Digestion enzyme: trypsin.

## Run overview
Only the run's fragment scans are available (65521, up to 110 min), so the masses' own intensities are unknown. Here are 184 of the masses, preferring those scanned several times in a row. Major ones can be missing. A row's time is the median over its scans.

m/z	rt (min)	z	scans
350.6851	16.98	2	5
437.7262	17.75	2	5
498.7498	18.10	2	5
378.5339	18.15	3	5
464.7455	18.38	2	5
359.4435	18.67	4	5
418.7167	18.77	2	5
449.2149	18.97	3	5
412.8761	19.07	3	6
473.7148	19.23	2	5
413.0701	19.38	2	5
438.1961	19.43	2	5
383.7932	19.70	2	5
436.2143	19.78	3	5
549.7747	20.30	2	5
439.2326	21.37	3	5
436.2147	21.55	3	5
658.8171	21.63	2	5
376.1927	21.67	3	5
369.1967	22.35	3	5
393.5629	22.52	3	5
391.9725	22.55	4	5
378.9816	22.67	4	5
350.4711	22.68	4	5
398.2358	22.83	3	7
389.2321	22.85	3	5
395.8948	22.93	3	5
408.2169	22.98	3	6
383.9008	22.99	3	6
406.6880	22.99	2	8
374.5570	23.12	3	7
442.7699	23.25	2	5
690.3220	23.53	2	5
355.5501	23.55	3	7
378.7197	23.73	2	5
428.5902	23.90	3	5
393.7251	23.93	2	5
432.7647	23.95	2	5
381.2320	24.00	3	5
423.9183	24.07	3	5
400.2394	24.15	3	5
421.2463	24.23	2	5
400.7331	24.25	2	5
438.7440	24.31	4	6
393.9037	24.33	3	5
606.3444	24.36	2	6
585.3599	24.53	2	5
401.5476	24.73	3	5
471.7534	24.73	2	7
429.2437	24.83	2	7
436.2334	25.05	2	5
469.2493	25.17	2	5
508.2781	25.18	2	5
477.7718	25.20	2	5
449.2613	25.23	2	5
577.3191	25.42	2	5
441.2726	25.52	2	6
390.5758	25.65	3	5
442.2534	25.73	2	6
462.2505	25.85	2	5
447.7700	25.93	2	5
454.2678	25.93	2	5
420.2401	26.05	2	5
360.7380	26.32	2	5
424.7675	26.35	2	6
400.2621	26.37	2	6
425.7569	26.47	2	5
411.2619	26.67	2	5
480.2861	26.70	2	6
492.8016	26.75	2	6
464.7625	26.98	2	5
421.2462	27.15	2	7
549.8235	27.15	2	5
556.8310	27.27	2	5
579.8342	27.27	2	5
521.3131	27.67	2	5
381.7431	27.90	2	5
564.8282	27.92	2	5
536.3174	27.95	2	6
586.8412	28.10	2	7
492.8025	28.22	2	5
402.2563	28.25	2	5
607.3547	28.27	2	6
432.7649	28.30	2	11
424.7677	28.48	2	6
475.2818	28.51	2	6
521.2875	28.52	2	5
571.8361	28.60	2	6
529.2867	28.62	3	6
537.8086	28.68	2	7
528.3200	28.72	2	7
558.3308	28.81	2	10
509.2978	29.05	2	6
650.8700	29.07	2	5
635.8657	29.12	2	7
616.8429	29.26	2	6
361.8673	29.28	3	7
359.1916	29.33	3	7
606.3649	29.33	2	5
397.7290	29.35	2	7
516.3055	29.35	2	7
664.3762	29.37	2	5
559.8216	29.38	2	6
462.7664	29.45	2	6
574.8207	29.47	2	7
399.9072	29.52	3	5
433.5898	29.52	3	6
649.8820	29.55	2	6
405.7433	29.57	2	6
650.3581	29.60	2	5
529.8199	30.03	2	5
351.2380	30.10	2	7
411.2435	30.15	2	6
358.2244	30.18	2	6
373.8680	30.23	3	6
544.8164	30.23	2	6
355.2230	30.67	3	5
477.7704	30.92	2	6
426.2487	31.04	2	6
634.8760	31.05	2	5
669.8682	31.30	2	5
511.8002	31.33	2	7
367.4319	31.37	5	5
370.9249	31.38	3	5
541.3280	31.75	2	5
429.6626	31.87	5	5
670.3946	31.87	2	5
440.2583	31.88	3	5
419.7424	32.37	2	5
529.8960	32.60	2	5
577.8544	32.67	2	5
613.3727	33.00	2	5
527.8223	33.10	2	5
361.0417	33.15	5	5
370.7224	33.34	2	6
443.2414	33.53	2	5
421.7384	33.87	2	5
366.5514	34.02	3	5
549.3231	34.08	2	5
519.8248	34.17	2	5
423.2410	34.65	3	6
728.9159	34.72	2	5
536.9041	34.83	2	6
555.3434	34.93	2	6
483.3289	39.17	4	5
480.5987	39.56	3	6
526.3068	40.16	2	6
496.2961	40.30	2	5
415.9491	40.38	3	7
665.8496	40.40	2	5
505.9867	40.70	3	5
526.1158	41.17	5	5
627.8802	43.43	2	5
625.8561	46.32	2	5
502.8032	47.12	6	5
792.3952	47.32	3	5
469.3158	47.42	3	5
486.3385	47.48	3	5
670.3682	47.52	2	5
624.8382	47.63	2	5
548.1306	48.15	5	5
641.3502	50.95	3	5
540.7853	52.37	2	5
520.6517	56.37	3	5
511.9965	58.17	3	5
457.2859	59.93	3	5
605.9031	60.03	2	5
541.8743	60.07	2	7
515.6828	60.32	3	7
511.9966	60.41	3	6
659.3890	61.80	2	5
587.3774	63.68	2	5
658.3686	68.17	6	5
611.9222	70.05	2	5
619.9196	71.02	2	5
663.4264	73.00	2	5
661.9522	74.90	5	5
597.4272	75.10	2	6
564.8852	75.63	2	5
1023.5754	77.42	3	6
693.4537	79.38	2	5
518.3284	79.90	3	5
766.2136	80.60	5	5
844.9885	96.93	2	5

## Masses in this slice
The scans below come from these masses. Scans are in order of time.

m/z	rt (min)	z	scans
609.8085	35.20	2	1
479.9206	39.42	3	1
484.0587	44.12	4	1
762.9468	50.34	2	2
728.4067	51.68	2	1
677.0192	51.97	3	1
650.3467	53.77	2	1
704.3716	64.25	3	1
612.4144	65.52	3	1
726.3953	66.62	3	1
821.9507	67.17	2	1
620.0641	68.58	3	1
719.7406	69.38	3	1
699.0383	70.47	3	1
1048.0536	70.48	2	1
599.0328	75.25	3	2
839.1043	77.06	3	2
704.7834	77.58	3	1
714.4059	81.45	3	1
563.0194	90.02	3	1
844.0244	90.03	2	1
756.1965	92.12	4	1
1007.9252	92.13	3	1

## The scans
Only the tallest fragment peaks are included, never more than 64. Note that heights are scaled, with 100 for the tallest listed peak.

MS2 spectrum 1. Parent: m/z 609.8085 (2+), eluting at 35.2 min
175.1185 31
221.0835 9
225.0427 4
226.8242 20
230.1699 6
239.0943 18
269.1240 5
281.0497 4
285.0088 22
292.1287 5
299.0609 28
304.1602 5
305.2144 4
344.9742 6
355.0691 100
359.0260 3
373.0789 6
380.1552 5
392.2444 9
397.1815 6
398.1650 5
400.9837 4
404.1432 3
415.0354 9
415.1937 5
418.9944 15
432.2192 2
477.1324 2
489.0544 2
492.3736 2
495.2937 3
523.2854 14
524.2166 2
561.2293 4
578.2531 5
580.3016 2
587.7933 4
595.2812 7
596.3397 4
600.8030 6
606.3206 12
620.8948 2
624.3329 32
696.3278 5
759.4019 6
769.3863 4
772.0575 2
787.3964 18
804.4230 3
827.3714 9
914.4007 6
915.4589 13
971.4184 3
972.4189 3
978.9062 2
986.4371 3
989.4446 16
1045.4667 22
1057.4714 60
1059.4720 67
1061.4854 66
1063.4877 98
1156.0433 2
Assignment: [TMTpro]-SMTYQER
Estimated confidence: 99%
Fragment annotation: {"y1": 175.1185, "y2": 304.1602, "y3": 432.2192, "y4": 595.2812, "y5": 696.3278, "y6": 827.3714, "b1": 392.2444, "b2": 523.2854, "b3": 624.3329, "b4": 787.3964, "b5": 915.4589, "y3-17": 415.1937, "y4-17": 578.2531, "b3-18": 606.3206, "b4-18": 769.3863, "a2": 495.2937, "a3": 596.3397, "a4": 759.4019, "parent-18^2": 600.8030, "internal MTYQ": 524.2166, "whole tag": 305.2144}

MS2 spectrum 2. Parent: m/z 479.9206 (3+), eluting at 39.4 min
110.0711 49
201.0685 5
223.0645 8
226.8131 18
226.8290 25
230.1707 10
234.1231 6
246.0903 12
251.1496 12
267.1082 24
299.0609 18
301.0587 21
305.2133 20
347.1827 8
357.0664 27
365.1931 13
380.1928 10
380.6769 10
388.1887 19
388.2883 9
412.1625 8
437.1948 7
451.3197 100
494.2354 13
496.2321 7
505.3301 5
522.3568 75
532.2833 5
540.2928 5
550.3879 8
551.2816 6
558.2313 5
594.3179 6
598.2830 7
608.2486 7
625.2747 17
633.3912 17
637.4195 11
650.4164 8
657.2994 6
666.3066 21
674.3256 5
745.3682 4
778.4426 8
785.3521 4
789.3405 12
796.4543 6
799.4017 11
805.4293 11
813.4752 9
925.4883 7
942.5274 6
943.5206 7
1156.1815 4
Assignment: MNLHEYQAK[TMTpro]
Estimated confidence: 85%
Next best: MNIHEYQAK[TMTpro] 15%
Fragment annotation (top candidate): {"y1": 451.3197, "y2": 522.3568, "y3": 650.4164, "y4": 813.4752, "y5": 942.5274, "y6^2": 540.2928, "b2": 246.0903, "b4": 496.2321, "b5": 625.2747, "y2-17": 505.3301, "y3-17": 633.3912, "y4-17": 796.4543, "y5-17": 925.4883, "b5-17": 608.2486, "internal LH": 251.1496, "internal HE": 267.1082, "internal NLH": 365.1931, "internal LHE": 380.1928, "internal NLHE": 494.2354, "internal HEYQ": 558.2313, "imm(H)": 110.0711, "whole tag": 305.2133}

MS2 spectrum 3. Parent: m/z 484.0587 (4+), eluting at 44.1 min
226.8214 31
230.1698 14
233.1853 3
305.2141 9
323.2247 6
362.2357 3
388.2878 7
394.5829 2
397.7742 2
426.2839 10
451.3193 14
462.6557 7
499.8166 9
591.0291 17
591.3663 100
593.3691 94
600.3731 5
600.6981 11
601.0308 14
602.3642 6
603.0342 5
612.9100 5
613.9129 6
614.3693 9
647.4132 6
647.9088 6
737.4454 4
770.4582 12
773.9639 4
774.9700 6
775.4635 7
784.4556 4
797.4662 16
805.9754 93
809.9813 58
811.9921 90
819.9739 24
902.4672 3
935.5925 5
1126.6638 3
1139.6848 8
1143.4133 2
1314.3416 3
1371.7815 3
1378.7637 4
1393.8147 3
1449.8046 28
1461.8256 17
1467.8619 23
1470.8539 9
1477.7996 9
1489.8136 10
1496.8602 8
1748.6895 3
Assignment: [TMTpro]-GK[TMTpro]GFAGTVK[TMTpro]R
Estimated confidence: 90%
Fragment annotation: {"y6": 935.5925, "y8": 1139.6848, "b1": 362.2357, "b2^2": 397.7742, "b3^2": 426.2839, "b4^2": 499.8166, "b7^2": 614.3693, "whole tag": 305.2141}

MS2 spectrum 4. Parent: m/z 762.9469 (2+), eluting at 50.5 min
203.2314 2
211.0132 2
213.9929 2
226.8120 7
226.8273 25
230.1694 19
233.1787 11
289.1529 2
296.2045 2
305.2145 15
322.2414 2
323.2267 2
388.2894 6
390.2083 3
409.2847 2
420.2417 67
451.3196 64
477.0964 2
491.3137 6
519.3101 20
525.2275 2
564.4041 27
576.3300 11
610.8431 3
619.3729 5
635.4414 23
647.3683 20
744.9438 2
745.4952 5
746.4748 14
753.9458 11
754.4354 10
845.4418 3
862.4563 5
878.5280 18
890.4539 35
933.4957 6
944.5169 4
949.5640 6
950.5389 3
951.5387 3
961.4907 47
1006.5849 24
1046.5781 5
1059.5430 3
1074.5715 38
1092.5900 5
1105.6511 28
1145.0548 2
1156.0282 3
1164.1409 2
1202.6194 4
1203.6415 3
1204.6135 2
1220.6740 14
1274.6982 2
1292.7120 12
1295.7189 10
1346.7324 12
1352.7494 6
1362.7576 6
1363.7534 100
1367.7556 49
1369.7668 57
Assignment: [TMTpro]-DVGADQALK[TMTpro]
Estimated confidence: 99%
Fragment annotation: {"y1": 451.3196, "y2": 564.4041, "y3": 635.4414, "y5": 878.5280, "y6": 949.5640, "y7": 1006.5849, "y8": 1105.6511, "b1": 420.2417, "b2": 519.3101, "b3": 576.3300, "b4": 647.3683, "b6": 890.4539, "b7": 961.4907, "b8": 1074.5715, "y4-17": 746.4748, "a2": 491.3137, "a4": 619.3729, "a6": 862.4563, "a7": 933.4957, "a8": 1046.5781, "parent-18^2": 753.9458, "parent-17^2": 754.4354, "whole tag": 305.2145}

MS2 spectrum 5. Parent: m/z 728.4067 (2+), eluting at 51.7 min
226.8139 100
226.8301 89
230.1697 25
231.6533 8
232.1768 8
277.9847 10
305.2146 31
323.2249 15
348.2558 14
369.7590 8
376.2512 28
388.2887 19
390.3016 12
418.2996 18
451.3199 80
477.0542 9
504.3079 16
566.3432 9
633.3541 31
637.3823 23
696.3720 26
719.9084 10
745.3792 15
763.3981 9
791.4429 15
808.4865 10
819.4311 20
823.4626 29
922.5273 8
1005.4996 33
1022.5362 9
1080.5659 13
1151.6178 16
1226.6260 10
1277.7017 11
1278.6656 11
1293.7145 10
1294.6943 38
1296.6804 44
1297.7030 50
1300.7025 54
Assignment: [TMTpro]-AQEWADK[TMTpro]
Estimated confidence: 99%
Fragment annotation: {"y1": 451.3199, "y2": 566.3432, "y3": 637.3823, "y4": 823.4626, "y6": 1080.5659, "b1": 376.2512, "b2": 504.3079, "b3": 633.3541, "b4": 819.4311, "b6": 1005.4996, "a1": 348.2558, "whole tag": 305.2146}

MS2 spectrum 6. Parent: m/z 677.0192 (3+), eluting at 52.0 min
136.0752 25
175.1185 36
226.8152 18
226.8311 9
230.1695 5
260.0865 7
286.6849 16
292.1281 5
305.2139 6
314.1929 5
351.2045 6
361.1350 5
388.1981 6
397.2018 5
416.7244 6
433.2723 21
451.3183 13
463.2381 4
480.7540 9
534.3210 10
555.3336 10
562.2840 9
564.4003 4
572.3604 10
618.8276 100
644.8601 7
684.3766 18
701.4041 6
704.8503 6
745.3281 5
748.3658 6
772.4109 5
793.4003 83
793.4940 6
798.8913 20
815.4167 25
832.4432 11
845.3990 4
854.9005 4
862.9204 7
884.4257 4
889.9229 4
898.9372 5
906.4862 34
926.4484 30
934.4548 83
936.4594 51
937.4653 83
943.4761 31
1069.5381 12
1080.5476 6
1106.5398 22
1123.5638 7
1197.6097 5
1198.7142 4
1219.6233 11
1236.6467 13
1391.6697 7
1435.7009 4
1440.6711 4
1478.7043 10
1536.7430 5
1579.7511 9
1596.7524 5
Assignment: [TMTpro]-QTSGDLYQMEQIRR
Estimated confidence: 99%
Fragment annotation: {"y1": 175.1185, "y4": 572.3604, "y4^2": 286.6849, "y5": 701.4041, "y5^2": 351.2045, "y6": 832.4432, "y6^2": 416.7244, "y7^2": 480.7540, "y8": 1123.5638, "y8^2": 562.2840, "y9": 1236.6467, "y9^2": 618.8276, "y11^2": 704.8503, "y12^2": 748.3658, "y13^2": 798.8913, "b1": 433.2723, "b2": 534.3210, "b5": 793.4003, "b6": 906.4862, "b7": 1069.5381, "b8": 1197.6097, "y2-17": 314.1929, "y4-17": 555.3336, "y5-17": 684.3766, "y6-17": 815.4167, "y7-17": 943.4761, "y8-17": 1106.5398, "y9-17": 1219.6233, "y11-17": 1391.6697, "y12-17": 1478.7043, "y13-17": 1579.7511, "b10-17": 1440.6711, "internal SGD": 260.0865, "internal YQ": 292.1281, "internal TSGD": 361.1350, "imm(Y)": 136.0752, "whole tag": 305.2139}

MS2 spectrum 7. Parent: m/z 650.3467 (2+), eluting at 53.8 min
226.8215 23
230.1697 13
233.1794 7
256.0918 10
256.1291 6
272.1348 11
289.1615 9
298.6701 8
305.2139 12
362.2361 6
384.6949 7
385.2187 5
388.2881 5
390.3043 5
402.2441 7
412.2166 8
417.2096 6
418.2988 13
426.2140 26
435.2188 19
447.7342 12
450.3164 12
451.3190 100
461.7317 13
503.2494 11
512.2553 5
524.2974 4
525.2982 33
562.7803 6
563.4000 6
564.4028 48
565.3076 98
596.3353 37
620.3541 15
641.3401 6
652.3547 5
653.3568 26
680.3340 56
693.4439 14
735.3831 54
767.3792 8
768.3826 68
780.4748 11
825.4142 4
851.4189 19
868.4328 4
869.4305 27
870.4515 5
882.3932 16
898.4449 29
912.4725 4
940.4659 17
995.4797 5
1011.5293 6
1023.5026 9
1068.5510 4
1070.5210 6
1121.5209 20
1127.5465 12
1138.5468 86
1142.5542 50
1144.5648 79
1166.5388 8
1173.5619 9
Assignment: [TMTpro]-LSDDYIGGR
Estimated confidence: 99%
Fragment annotation: {"y3": 289.1615, "y4": 402.2441, "y5": 565.3076, "y6": 680.3340, "y8": 882.3932, "b1": 418.2988, "b3": 620.3541, "b4": 735.3831, "b5": 898.4449, "b6": 1011.5293, "b7": 1068.5510, "y3-17": 272.1348, "y4-17": 385.2187, "a1": 390.3043, "a5": 870.4515, "parent-18^2": 641.3401, "whole tag": 305.2139}

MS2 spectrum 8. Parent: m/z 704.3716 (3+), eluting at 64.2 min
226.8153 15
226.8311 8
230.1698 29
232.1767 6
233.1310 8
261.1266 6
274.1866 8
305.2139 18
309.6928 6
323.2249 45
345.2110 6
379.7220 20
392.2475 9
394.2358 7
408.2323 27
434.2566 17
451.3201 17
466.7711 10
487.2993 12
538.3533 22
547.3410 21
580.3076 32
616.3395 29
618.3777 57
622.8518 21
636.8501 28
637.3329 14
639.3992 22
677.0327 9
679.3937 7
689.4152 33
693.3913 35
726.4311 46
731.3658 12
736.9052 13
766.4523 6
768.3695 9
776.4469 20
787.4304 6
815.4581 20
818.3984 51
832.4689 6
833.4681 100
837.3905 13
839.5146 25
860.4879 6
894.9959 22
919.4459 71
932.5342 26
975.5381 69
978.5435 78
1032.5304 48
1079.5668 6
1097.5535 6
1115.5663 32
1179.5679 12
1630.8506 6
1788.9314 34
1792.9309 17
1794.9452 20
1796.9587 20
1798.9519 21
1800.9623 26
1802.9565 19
Assignment: [TMTpro]-ELAASGVM[Oxidation]LTSDENVVR
Estimated confidence: 99%
Fragment annotation: {"y2": 274.1866, "y4": 487.2993, "y5": 616.3395, "y6": 731.3658, "y7": 818.3984, "y8": 919.4459, "y9": 1032.5304, "y10": 1179.5679, "b1": 434.2566, "b2": 547.3410, "b3": 618.3777, "b4": 689.4152, "b5": 776.4469, "b6": 833.4681, "b7": 932.5342, "b8": 1079.5668, "y10-64": 1115.5663, "b6-18": 815.4581, "whole tag": 305.2139}

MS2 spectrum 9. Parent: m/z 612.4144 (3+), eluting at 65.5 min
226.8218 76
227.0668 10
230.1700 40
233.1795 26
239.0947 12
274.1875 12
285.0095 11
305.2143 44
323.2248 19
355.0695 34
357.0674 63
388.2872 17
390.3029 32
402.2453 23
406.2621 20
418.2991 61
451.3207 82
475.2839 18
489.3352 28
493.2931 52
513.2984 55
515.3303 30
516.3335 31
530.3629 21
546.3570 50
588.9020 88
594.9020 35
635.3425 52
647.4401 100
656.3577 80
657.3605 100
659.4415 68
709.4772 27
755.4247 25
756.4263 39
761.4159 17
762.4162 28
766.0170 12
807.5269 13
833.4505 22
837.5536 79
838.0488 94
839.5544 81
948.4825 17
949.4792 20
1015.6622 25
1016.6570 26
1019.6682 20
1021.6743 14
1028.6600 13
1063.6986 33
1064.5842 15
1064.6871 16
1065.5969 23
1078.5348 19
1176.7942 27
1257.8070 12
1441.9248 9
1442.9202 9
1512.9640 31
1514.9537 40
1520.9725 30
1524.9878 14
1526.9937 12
Assignment: [TMTpro]-IAGLPK[TMTpro]PVK[TMTpro]
Estimated confidence: 99%
Fragment annotation: {"y1": 451.3207, "y3": 647.4401, "y5": 1176.7942, "y5^2": 588.9020, "y8^2": 709.4772, "b1": 418.2991, "b2": 489.3352, "b3": 546.3570, "b4": 659.4415, "b6^2": 594.9020, "a1": 390.3029, "whole tag": 305.2143}

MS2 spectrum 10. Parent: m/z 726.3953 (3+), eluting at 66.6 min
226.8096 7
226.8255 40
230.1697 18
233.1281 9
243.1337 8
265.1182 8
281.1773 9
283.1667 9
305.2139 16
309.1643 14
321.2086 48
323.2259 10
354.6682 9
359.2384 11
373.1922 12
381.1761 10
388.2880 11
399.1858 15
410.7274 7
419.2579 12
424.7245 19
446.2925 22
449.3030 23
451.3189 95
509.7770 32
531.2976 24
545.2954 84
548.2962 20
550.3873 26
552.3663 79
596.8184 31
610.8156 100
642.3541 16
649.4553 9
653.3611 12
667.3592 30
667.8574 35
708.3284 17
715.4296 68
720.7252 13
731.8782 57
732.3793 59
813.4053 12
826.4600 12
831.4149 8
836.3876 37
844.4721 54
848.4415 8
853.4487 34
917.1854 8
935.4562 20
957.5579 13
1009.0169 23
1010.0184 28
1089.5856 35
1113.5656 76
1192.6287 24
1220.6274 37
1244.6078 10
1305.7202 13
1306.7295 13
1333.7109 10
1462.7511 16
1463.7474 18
Assignment: [TMTpro]-REEEIGAMIEYTK[TMTpro]
Estimated confidence: 99%
Fragment annotation: {"y1": 451.3189, "y2": 552.3663, "y3": 715.4296, "y4": 844.4721, "y5": 957.5579, "b4": 848.4415, "b4^2": 424.7245, "b6^2": 509.7770, "b7": 1089.5856, "b7^2": 545.2954, "b8": 1220.6274, "b8^2": 610.8156, "b9": 1333.7109, "b9^2": 667.3592, "b10": 1462.7511, "b10^2": 731.8782, "b11^2": 813.4053, "y4-18": 826.4600, "b4-17": 831.4149, "a8": 1192.6287, "a9": 1305.7202, "parent-17^3": 720.7252, "internal EI": 243.1337, "internal YT": 265.1182, "internal IGAM": 373.1922, "whole tag": 305.2139, "b9^2+i": 667.8574, "b10^2+i": 732.3793, "a9+i": 1306.7295, "b10+i": 1463.7474}

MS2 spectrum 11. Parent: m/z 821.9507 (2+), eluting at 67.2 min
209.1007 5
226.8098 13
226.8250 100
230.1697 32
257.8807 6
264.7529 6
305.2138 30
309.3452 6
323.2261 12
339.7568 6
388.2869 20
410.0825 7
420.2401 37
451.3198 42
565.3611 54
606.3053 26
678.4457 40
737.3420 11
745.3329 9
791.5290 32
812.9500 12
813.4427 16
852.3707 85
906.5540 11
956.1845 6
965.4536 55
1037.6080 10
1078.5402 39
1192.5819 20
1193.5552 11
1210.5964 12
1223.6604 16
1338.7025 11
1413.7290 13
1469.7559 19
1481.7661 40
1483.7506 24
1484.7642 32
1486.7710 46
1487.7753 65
Assignment: [TMTpro]-DGEMDLLNK[TMTpro]
Estimated confidence: 99%
Fragment annotation: {"y1": 451.3198, "y2": 565.3611, "y3": 678.4457, "y4": 791.5290, "y5": 906.5540, "y8": 1223.6604, "b1": 420.2401, "b3": 606.3053, "b4": 737.3420, "b5": 852.3707, "b6": 965.4536, "b7": 1078.5402, "b8": 1192.5819, "parent-18^2": 812.9500, "parent-17^2": 813.4427, "whole tag": 305.2138}

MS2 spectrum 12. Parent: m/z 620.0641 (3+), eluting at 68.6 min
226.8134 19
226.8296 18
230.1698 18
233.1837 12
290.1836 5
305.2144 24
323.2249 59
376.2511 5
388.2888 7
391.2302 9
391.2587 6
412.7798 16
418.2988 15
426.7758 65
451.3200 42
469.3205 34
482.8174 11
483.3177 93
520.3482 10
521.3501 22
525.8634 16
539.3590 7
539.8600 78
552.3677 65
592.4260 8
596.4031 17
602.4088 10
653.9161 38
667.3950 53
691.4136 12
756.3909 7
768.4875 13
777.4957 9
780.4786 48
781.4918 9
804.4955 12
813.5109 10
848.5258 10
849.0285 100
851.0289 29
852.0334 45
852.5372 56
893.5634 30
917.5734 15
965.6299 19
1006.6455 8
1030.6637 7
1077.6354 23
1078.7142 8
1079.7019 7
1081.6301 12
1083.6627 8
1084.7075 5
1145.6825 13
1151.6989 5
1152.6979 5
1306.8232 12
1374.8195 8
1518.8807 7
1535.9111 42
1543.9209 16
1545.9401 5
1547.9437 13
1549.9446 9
Assignment: [TMTpro]-N[Deamidated]K[TMTpro]ILLSEK[TMTpro]
Estimated confidence: 95%
Fragment annotation: {"y1": 451.3200, "y3": 667.3950, "y4": 780.4786, "y5": 893.5634, "y6": 1006.6455, "b2": 852.5372, "b2^2": 426.7758, "b3": 965.6299, "b3^2": 483.3177, "b4": 1078.7142, "b4^2": 539.8600, "b5^2": 596.4031, "whole tag": 305.2144}

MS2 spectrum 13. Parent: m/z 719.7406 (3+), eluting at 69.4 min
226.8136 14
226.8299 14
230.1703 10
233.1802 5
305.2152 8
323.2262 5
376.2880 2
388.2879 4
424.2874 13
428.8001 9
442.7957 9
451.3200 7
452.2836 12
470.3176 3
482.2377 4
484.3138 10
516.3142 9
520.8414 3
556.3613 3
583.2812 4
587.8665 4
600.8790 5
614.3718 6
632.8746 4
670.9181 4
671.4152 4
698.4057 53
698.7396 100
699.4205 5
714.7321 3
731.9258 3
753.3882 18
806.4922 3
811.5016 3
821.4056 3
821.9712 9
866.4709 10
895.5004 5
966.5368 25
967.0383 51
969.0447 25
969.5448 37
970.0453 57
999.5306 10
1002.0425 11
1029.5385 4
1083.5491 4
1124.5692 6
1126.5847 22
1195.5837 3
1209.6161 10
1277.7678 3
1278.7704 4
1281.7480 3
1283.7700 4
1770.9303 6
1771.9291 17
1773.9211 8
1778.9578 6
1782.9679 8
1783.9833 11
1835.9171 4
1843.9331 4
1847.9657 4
Assignment: [TMTpro]-FK[TMTpro]M[Oxidation]PYIGLTGSYR
Estimated confidence: 90%
Fragment annotation: {"y4": 482.2377, "y5": 583.2812, "y7": 753.3882, "y8": 866.4709, "y9": 1029.5385, "y10": 1126.5847, "b1": 452.2836, "b2^2": 442.7957, "b3^2": 516.3142, "a1": 424.2874, "parent-64^3": 698.4057, "whole tag": 305.2152, "parent-64^3+i": 698.7396}

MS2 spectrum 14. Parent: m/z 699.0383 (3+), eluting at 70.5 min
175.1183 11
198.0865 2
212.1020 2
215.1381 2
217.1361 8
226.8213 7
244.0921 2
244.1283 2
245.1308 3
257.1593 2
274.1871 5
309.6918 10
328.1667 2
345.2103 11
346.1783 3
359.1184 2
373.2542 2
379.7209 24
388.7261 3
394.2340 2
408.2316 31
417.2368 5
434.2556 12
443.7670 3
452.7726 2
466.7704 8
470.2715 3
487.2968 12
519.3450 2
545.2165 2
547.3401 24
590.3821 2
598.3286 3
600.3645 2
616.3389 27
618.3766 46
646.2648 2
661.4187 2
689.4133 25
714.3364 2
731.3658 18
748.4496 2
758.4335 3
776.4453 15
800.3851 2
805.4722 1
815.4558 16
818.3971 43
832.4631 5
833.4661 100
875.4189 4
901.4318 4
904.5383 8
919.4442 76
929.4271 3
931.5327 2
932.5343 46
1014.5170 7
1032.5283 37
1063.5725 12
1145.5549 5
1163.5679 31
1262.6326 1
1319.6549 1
Compared with scan 8, this peptide measures about 16.00 Da lighter. Recurring here: scan 8's b7, y2, y4, y5, y6, y7, y8 and y9. Shifted by that mass: scan 8's b8 to 1063.5725, y10 to 1163.5679.
Assignment: [TMTpro]-ELAASGVMLTSDENVVR
Estimated confidence: 99%
Fragment annotation: {"y1": 175.1183, "y2": 274.1871, "y3": 373.2542, "y4": 487.2968, "y5": 616.3389, "y6": 731.3658, "y7": 818.3971, "y8": 919.4442, "y9": 1032.5283, "y10": 1163.5679, "y11": 1262.6326, "y12": 1319.6549, "b1": 434.2556, "b2": 547.3401, "b3": 618.3766, "b4": 689.4133, "b5": 776.4453, "b6": 833.4661, "b7": 932.5343, "b8": 1063.5725, "y2-17": 257.1593, "y4-17": 470.2715, "y5-18": 598.3286, "y6-17": 714.3364, "y7-18": 800.3851, "y8-18": 901.4318, "y9-18": 1014.5170, "y10-18": 1145.5549, "b3-18": 600.3645, "b5-18": 758.4335, "b6-18": 815.4558, "a2": 519.3450, "a3": 590.3821, "a4": 661.4187, "a5": 748.4496, "a6": 805.4722, "a7": 904.5383, "internal LT": 215.1381, "internal ML-28": 217.1361, "internal EN": 244.0921, "internal SGV": 244.1283, "internal ML": 245.1308, "internal MLT-18": 328.1667, "internal MLT": 346.1783, "internal DEN": 359.1184}

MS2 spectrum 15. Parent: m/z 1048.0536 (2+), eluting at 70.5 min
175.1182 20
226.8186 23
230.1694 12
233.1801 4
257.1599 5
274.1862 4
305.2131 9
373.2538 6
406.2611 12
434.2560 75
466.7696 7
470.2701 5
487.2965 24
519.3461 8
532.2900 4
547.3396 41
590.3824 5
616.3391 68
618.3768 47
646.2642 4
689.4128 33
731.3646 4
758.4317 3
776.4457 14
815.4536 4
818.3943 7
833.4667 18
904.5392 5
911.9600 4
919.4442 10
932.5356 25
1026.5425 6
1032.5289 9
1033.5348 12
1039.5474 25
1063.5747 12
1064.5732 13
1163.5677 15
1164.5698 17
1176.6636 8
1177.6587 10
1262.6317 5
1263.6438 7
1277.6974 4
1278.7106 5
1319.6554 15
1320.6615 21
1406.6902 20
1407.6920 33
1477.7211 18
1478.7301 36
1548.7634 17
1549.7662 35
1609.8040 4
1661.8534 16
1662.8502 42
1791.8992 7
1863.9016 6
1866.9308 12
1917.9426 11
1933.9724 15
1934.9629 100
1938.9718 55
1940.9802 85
Same neutral mass as scan 14, at another charge and at about the same time. The peaks in common include scan 14's y5, y6, y7, y8, y9, y10, y11 and y12.
Assignment: [TMTpro]-ELAASGVMLTSDENVVR
Estimated confidence: 99%
Fragment annotation: {"y1": 175.1182, "y2": 274.1862, "y3": 373.2538, "y4": 487.2965, "y5": 616.3391, "y6": 731.3646, "y7": 818.3943, "y8": 919.4442, "y9": 1032.5289, "y10": 1163.5677, "y11": 1262.6317, "y12": 1319.6554, "y13": 1406.6902, "y14": 1477.7211, "y15": 1548.7634, "y16": 1661.8534, "b1": 434.2560, "b2": 547.3396, "b3": 618.3768, "b4": 689.4128, "b5": 776.4457, "b6": 833.4667, "b7": 932.5356, "b8": 1063.5747, "b9": 1176.6636, "b10": 1277.6974, "y2-17": 257.1599, "y4-17": 470.2701, "b5-18": 758.4317, "b6-18": 815.4536, "a1": 406.2611, "a2": 519.3461, "a3": 590.3824, "a7": 904.5392, "parent-17^2": 1039.5474, "whole tag": 305.2131, "b8+i": 1064.5732, "y10+i": 1164.5698, "b9+i": 1177.6587, "y11+i": 1263.6438, "b10+i": 1278.7106, "y12+i": 1320.6615, "y13+i": 1407.6920}

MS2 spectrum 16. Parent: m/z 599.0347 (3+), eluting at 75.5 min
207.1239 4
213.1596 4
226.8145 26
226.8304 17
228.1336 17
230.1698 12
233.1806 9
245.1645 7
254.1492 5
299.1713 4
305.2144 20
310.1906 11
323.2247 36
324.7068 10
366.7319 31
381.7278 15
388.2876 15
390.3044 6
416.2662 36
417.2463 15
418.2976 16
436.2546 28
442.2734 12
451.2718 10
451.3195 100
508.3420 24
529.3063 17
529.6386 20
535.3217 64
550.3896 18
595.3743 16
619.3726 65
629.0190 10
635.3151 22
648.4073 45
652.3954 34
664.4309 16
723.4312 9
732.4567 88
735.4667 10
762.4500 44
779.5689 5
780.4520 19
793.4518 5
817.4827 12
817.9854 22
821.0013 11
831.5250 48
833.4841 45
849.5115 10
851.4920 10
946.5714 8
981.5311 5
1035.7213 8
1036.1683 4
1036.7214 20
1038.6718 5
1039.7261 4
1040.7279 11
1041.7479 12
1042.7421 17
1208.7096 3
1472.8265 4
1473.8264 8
Assignment: [TMTpro]-SNLLVLAGAGSGK[TMTpro]
Estimated confidence: 99%
Fragment annotation: {"y1": 451.3195, "y2": 508.3420, "y3": 595.3743, "y4": 652.3954, "y5": 723.4312, "y6": 780.4520, "y7": 851.4920, "b3": 619.3726, "b4": 732.4567, "b5": 831.5250, "y6-18^2": 381.7278, "y7-18": 833.4841, "y7-18^2": 417.2463, "y8-18": 946.5714, "internal LV": 213.1596, "internal NL": 228.1336, "whole tag": 305.2144}
Likely also present: [TMTpro]-MVINALNANVK[TMTpro] [z=3] - b2 535.3217, y2 550.3896, b3 648.4073, y3 664.4309, y4 735.4667, b4 762.4500, y5 849.5115

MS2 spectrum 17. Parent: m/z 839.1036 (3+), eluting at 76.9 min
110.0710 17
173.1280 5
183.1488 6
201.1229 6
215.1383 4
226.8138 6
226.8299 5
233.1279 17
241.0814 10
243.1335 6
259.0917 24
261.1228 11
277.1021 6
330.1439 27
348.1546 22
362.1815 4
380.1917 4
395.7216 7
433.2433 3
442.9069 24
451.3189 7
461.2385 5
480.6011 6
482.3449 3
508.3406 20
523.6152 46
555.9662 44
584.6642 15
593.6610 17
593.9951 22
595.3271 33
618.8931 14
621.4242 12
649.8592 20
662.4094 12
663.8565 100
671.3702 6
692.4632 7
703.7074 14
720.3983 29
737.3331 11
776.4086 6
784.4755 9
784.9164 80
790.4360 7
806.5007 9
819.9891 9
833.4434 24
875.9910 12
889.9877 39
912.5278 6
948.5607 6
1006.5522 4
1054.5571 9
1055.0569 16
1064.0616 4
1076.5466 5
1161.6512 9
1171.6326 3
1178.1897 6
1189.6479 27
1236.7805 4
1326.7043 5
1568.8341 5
Assignment: [TMTpro]-VRDDANTLHIEPLPYSLEE
Estimated confidence: 99%
Fragment annotation: {"y2": 277.1021, "y6": 737.3331, "b4": 790.4360, "b4^2": 395.7216, "b8": 1189.6479, "b8^2": 595.3271, "b9": 1326.7043, "b9^2": 663.8565, "b10^2": 720.3983, "b11": 1568.8341, "b11^2": 784.9164, "b12^2": 833.4434, "b13^2": 889.9877, "y2-18": 259.0917, "b8-18": 1171.6326, "b11-17^2": 776.4086, "b16-18^2": 1054.5571, "b16-17^2": 1055.0569, "a8": 1161.6512, "internal SL-28": 173.1280, "internal SL": 201.1229, "internal TL": 215.1383, "internal PY-28": 233.1279, "internal IE": 243.1335, "internal PY": 261.1228, "internal PYS-18": 330.1439, "internal PYS": 348.1546, "internal HIE-18": 362.1815, "internal HIE": 380.1917, "internal LPYS": 461.2385, "internal PLPYSL": 671.3702, "imm(H)": 110.0710}
Likely also present: [TMTpro]-K[TMTpro]LLTGDSPFAANALGK[TMTpro] [z=3] - y1 451.3189, y2 508.3406, y3 621.4242, y4 692.4632, y5 806.5007, b6 1236.7805

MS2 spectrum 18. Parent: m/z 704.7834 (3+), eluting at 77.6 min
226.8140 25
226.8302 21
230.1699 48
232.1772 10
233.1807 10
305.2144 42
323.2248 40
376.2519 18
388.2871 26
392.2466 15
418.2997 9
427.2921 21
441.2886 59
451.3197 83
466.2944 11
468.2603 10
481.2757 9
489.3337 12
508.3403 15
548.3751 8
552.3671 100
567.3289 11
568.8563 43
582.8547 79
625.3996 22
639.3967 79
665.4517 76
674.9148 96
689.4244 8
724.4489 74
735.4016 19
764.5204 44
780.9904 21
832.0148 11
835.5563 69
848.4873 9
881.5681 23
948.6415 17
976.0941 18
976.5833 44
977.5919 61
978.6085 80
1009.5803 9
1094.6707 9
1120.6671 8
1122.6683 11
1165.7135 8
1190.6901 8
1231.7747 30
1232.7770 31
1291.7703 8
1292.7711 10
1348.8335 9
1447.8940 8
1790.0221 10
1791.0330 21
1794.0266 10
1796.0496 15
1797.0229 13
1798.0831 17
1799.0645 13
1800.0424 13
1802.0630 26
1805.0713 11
Assignment: [TMTpro]-SGK[TMTpro]PWIAVITK[TMTpro]
Estimated confidence: 99%
Fragment annotation: {"y1": 451.3197, "y2": 552.3671, "y3": 665.4517, "y4": 764.5204, "y5": 835.5563, "y6": 948.6415, "y8": 1231.7747, "b1": 392.2466, "b3": 881.5681, "b3^2": 441.2886, "b5^2": 582.8547, "b6^2": 639.3967, "b7": 1348.8335, "b7^2": 674.9148, "b8": 1447.8940, "b8^2": 724.4489, "b9^2": 780.9904, "internal PWIA": 468.2603, "internal PWIAV": 567.3289, "whole tag": 305.2144, "y8+i": 1232.7770}

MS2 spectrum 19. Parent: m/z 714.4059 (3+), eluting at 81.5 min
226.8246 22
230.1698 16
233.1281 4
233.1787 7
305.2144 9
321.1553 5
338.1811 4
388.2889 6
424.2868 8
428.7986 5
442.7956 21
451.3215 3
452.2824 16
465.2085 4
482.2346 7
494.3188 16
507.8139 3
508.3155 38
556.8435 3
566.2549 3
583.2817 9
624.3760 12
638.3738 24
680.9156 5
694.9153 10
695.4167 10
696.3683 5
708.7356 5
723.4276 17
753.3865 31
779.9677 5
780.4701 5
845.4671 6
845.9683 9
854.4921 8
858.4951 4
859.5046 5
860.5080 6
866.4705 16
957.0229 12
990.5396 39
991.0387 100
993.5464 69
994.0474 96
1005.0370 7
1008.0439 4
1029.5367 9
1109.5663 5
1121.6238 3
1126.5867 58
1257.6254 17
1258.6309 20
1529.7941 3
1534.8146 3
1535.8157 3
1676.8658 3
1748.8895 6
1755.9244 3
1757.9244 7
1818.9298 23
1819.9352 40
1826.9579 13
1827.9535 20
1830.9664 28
Relative to scan 13, the neutral mass is about 16.00 Da lighter. The peaks in common include that scan's b1, b2^2, y4, y5, y7, y8, y9 and y10. Shifted by that mass, divided by the ion's charge: scan 13's b3^2 to 508.3155.
Assignment: [TMTpro]-FK[TMTpro]MPYIGLTGSYR
Estimated confidence: 99%
Fragment annotation: {"y2": 338.1811, "y4": 482.2346, "y5": 583.2817, "y6": 696.3683, "y7": 753.3865, "y8": 866.4705, "y9": 1029.5367, "y10": 1126.5867, "y11": 1257.6254, "y12^2": 845.4671, "b1": 452.2824, "b2^2": 442.7956, "b3^2": 508.3155, "b4^2": 556.8435, "b5^2": 638.3738, "b6^2": 694.9153, "b7^2": 723.4276, "b8^2": 779.9677, "y2-17": 321.1553, "y4-17": 465.2085, "y5-17": 566.2549, "y10-17": 1109.5663, "a1": 424.2868, "parent-17^3": 708.7356, "whole tag": 305.2144, "b6^2+i": 695.4167, "b8^2+i": 780.4701, "y12^2+i": 845.9683, "y11+i": 1258.6309}

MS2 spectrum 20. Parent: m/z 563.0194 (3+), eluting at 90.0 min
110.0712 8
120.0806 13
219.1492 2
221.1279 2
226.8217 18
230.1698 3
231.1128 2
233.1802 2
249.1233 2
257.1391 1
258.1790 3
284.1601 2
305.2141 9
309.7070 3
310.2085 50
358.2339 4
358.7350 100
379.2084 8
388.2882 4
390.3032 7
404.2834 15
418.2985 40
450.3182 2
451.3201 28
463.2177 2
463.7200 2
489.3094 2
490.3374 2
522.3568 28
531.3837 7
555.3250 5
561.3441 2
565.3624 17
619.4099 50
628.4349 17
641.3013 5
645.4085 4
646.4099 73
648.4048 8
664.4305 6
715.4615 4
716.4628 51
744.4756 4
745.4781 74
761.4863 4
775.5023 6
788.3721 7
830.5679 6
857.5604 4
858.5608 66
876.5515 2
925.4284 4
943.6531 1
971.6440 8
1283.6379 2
Assignment: [TMTpro]-IPIFTFVNK[TMTpro]
Estimated confidence: 99%
Fragment annotation: {"y1": 451.3201, "y2": 565.3624, "y3": 664.4305, "b1": 418.2985, "b3": 628.4349, "b4": 775.5023, "b5": 876.5515, "a1": 390.3032, "imm(F)": 120.0806, "whole tag": 305.2141}
Likely also present: [TMTpro]-ILDVLIPPAK[TMTpro] [z=3] - y2 522.3568, b2 531.3837, y3 619.4099, b3 646.4099, y4 716.4628, b4 745.4781, b5 858.5608, b6 971.6440

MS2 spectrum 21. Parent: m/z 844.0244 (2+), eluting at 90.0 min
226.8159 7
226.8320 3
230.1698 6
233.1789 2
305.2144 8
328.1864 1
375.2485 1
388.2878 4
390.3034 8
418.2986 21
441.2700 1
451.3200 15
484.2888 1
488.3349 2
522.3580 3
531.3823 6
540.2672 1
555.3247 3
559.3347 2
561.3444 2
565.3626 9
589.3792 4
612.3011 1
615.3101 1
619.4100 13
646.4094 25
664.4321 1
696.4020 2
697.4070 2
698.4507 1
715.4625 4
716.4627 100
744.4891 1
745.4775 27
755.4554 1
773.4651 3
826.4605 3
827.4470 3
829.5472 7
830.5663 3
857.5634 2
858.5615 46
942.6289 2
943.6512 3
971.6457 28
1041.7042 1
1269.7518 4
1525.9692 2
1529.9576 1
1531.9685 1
Same neutral mass as scan 20, in a different charge state and at about the same time. Recurring here: scan 20's b1, y1, y2 and y3.
Assignment: [TMTpro]-IPIFTFVNK[TMTpro]
Estimated confidence: 85%
Fragment annotation: {"y1": 451.3200, "y2": 565.3626, "y3": 664.4321, "y8": 1269.7518, "b1": 418.2986, "a1": 390.3034, "whole tag": 305.2144}
Likely also present: [TMTpro]-ILDVLIPPAK[TMTpro] [z=2] - y2 522.3580, b2 531.3823, y3 619.4100, b3 646.4094, y4 716.4627, b4 745.4775, y5 829.5472, b5 858.5615, y6 942.6289, b6 971.6457, y7 1041.7042

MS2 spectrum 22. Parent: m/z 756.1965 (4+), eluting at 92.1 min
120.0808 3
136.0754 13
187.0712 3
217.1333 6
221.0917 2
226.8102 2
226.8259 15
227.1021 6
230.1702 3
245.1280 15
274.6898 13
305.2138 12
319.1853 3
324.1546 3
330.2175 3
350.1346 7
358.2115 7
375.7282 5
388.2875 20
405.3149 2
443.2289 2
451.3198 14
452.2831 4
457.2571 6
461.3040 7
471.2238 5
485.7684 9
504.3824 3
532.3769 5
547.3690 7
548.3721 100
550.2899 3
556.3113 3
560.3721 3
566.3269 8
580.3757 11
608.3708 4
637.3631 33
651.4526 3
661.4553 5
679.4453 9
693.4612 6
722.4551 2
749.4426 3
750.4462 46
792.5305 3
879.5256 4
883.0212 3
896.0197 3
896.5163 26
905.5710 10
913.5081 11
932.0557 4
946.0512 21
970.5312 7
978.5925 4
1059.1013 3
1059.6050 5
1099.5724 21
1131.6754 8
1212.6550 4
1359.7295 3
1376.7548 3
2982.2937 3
Assignment: [TMTpro]-FNALYGEIFK[TMTpro]VPEPFIPK[TMTpro]
Estimated confidence: 99%
Fragment annotation: {"y1": 451.3198, "y2": 548.3721, "y2^2": 274.6898, "y3": 661.4553, "y5": 905.5710, "y7": 1131.6754, "b1": 452.2831, "b2": 566.3269, "b3": 637.3631, "b4": 750.4462, "b5": 913.5081, "b6": 970.5312, "b7": 1099.5724, "b8": 1212.6550, "b9": 1359.7295, "b10^2": 896.5163, "b11^2": 946.0512, "b13^2": 1059.1013, "a4": 722.4551, "internal GE": 187.0712, "internal PF-28": 217.1333, "internal YG": 221.0917, "internal PE": 227.1021, "internal PF": 245.1280, "internal PEP": 324.1546, "internal YGE": 350.1346, "internal PFI": 358.2115, "internal PEPF": 471.2238, "internal K[TMTpro]V-28": 504.3824, "internal K[TMTpro]V": 532.3769, "internal FK[TMTpro]": 580.3757, "internal FK[TMTpro]V": 679.4453, "internal IFK[TMTpro]": 693.4612, "internal IFK[TMTpro]V": 792.5305, "imm(F)": 120.0808, "imm(Y)": 136.0754, "whole tag": 305.2138, "b13^2+i": 1059.6050}

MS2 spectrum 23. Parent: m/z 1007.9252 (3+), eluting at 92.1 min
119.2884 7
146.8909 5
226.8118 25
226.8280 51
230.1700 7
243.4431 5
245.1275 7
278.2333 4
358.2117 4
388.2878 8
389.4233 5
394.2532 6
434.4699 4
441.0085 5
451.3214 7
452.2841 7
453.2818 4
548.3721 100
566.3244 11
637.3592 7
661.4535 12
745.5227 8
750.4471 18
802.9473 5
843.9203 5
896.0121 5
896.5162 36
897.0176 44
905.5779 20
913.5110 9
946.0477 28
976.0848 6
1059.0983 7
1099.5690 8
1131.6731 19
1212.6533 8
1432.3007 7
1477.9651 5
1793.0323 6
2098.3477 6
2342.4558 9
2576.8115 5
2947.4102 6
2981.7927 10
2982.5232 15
The same neutral mass as scan 22, at another charge and at about the same time. Recurring here: scan 22's b10^2, b11^2, b13^2, y1, y2, y3, y5 and y7.
Assignment: [TMTpro]-FNALYGEIFK[TMTpro]VPEPFIPK[TMTpro]
Estimated confidence: 99%
Fragment annotation: {"y1": 451.3214, "y2": 548.3721, "y3": 661.4535, "y5": 905.5779, "y7": 1131.6731, "b1": 452.2841, "b2": 566.3244, "b3": 637.3592, "b4": 750.4471, "b5": 913.5110, "b7": 1099.5690, "b8": 1212.6533, "b10^2": 896.5162, "b11^2": 946.0477, "b13^2": 1059.0983, "internal PF": 245.1275, "internal PFI": 358.2117, "b10^2+i": 897.0176}

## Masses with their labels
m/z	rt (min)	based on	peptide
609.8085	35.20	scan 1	[TMTpro]-SMTYQER
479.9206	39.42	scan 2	MNLHEYQAK[TMTpro]
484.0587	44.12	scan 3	[TMTpro]-GK[TMTpro]GFAGTVK[TMTpro]R
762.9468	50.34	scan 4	[TMTpro]-DVGADQALK[TMTpro]
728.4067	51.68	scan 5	[TMTpro]-AQEWADK[TMTpro]
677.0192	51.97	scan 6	[TMTpro]-QTSGDLYQMEQIRR
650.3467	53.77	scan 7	[TMTpro]-LSDDYIGGR
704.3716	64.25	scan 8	[TMTpro]-ELAASGVM[Oxidation]LTSDENVVR
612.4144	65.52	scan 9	[TMTpro]-IAGLPK[TMTpro]PVK[TMTpro]
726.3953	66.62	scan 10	[TMTpro]-REEEIGAMIEYTK[TMTpro]
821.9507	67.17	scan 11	[TMTpro]-DGEMDLLNK[TMTpro]
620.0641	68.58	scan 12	[TMTpro]-N[Deamidated]K[TMTpro]ILLSEK[TMTpro]
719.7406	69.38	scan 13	[TMTpro]-FK[TMTpro]M[Oxidation]PYIGLTGSYR
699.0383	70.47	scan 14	[TMTpro]-ELAASGVMLTSDENVVR
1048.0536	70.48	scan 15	[TMTpro]-ELAASGVMLTSDENVVR
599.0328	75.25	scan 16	[TMTpro]-SNLLVLAGAGSGK[TMTpro]
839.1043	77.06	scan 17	[TMTpro]-VRDDANTLHIEPLPYSLEE
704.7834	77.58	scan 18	[TMTpro]-SGK[TMTpro]PWIAVITK[TMTpro]
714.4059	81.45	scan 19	[TMTpro]-FK[TMTpro]MPYIGLTGSYR
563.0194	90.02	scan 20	[TMTpro]-IPIFTFVNK[TMTpro]
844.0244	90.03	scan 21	[TMTpro]-IPIFTFVNK[TMTpro]
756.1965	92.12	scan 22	[TMTpro]-FNALYGEIFK[TMTpro]VPEPFIPK[TMTpro]
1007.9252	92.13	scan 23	[TMTpro]-FNALYGEIFK[TMTpro]VPEPFIPK[TMTpro]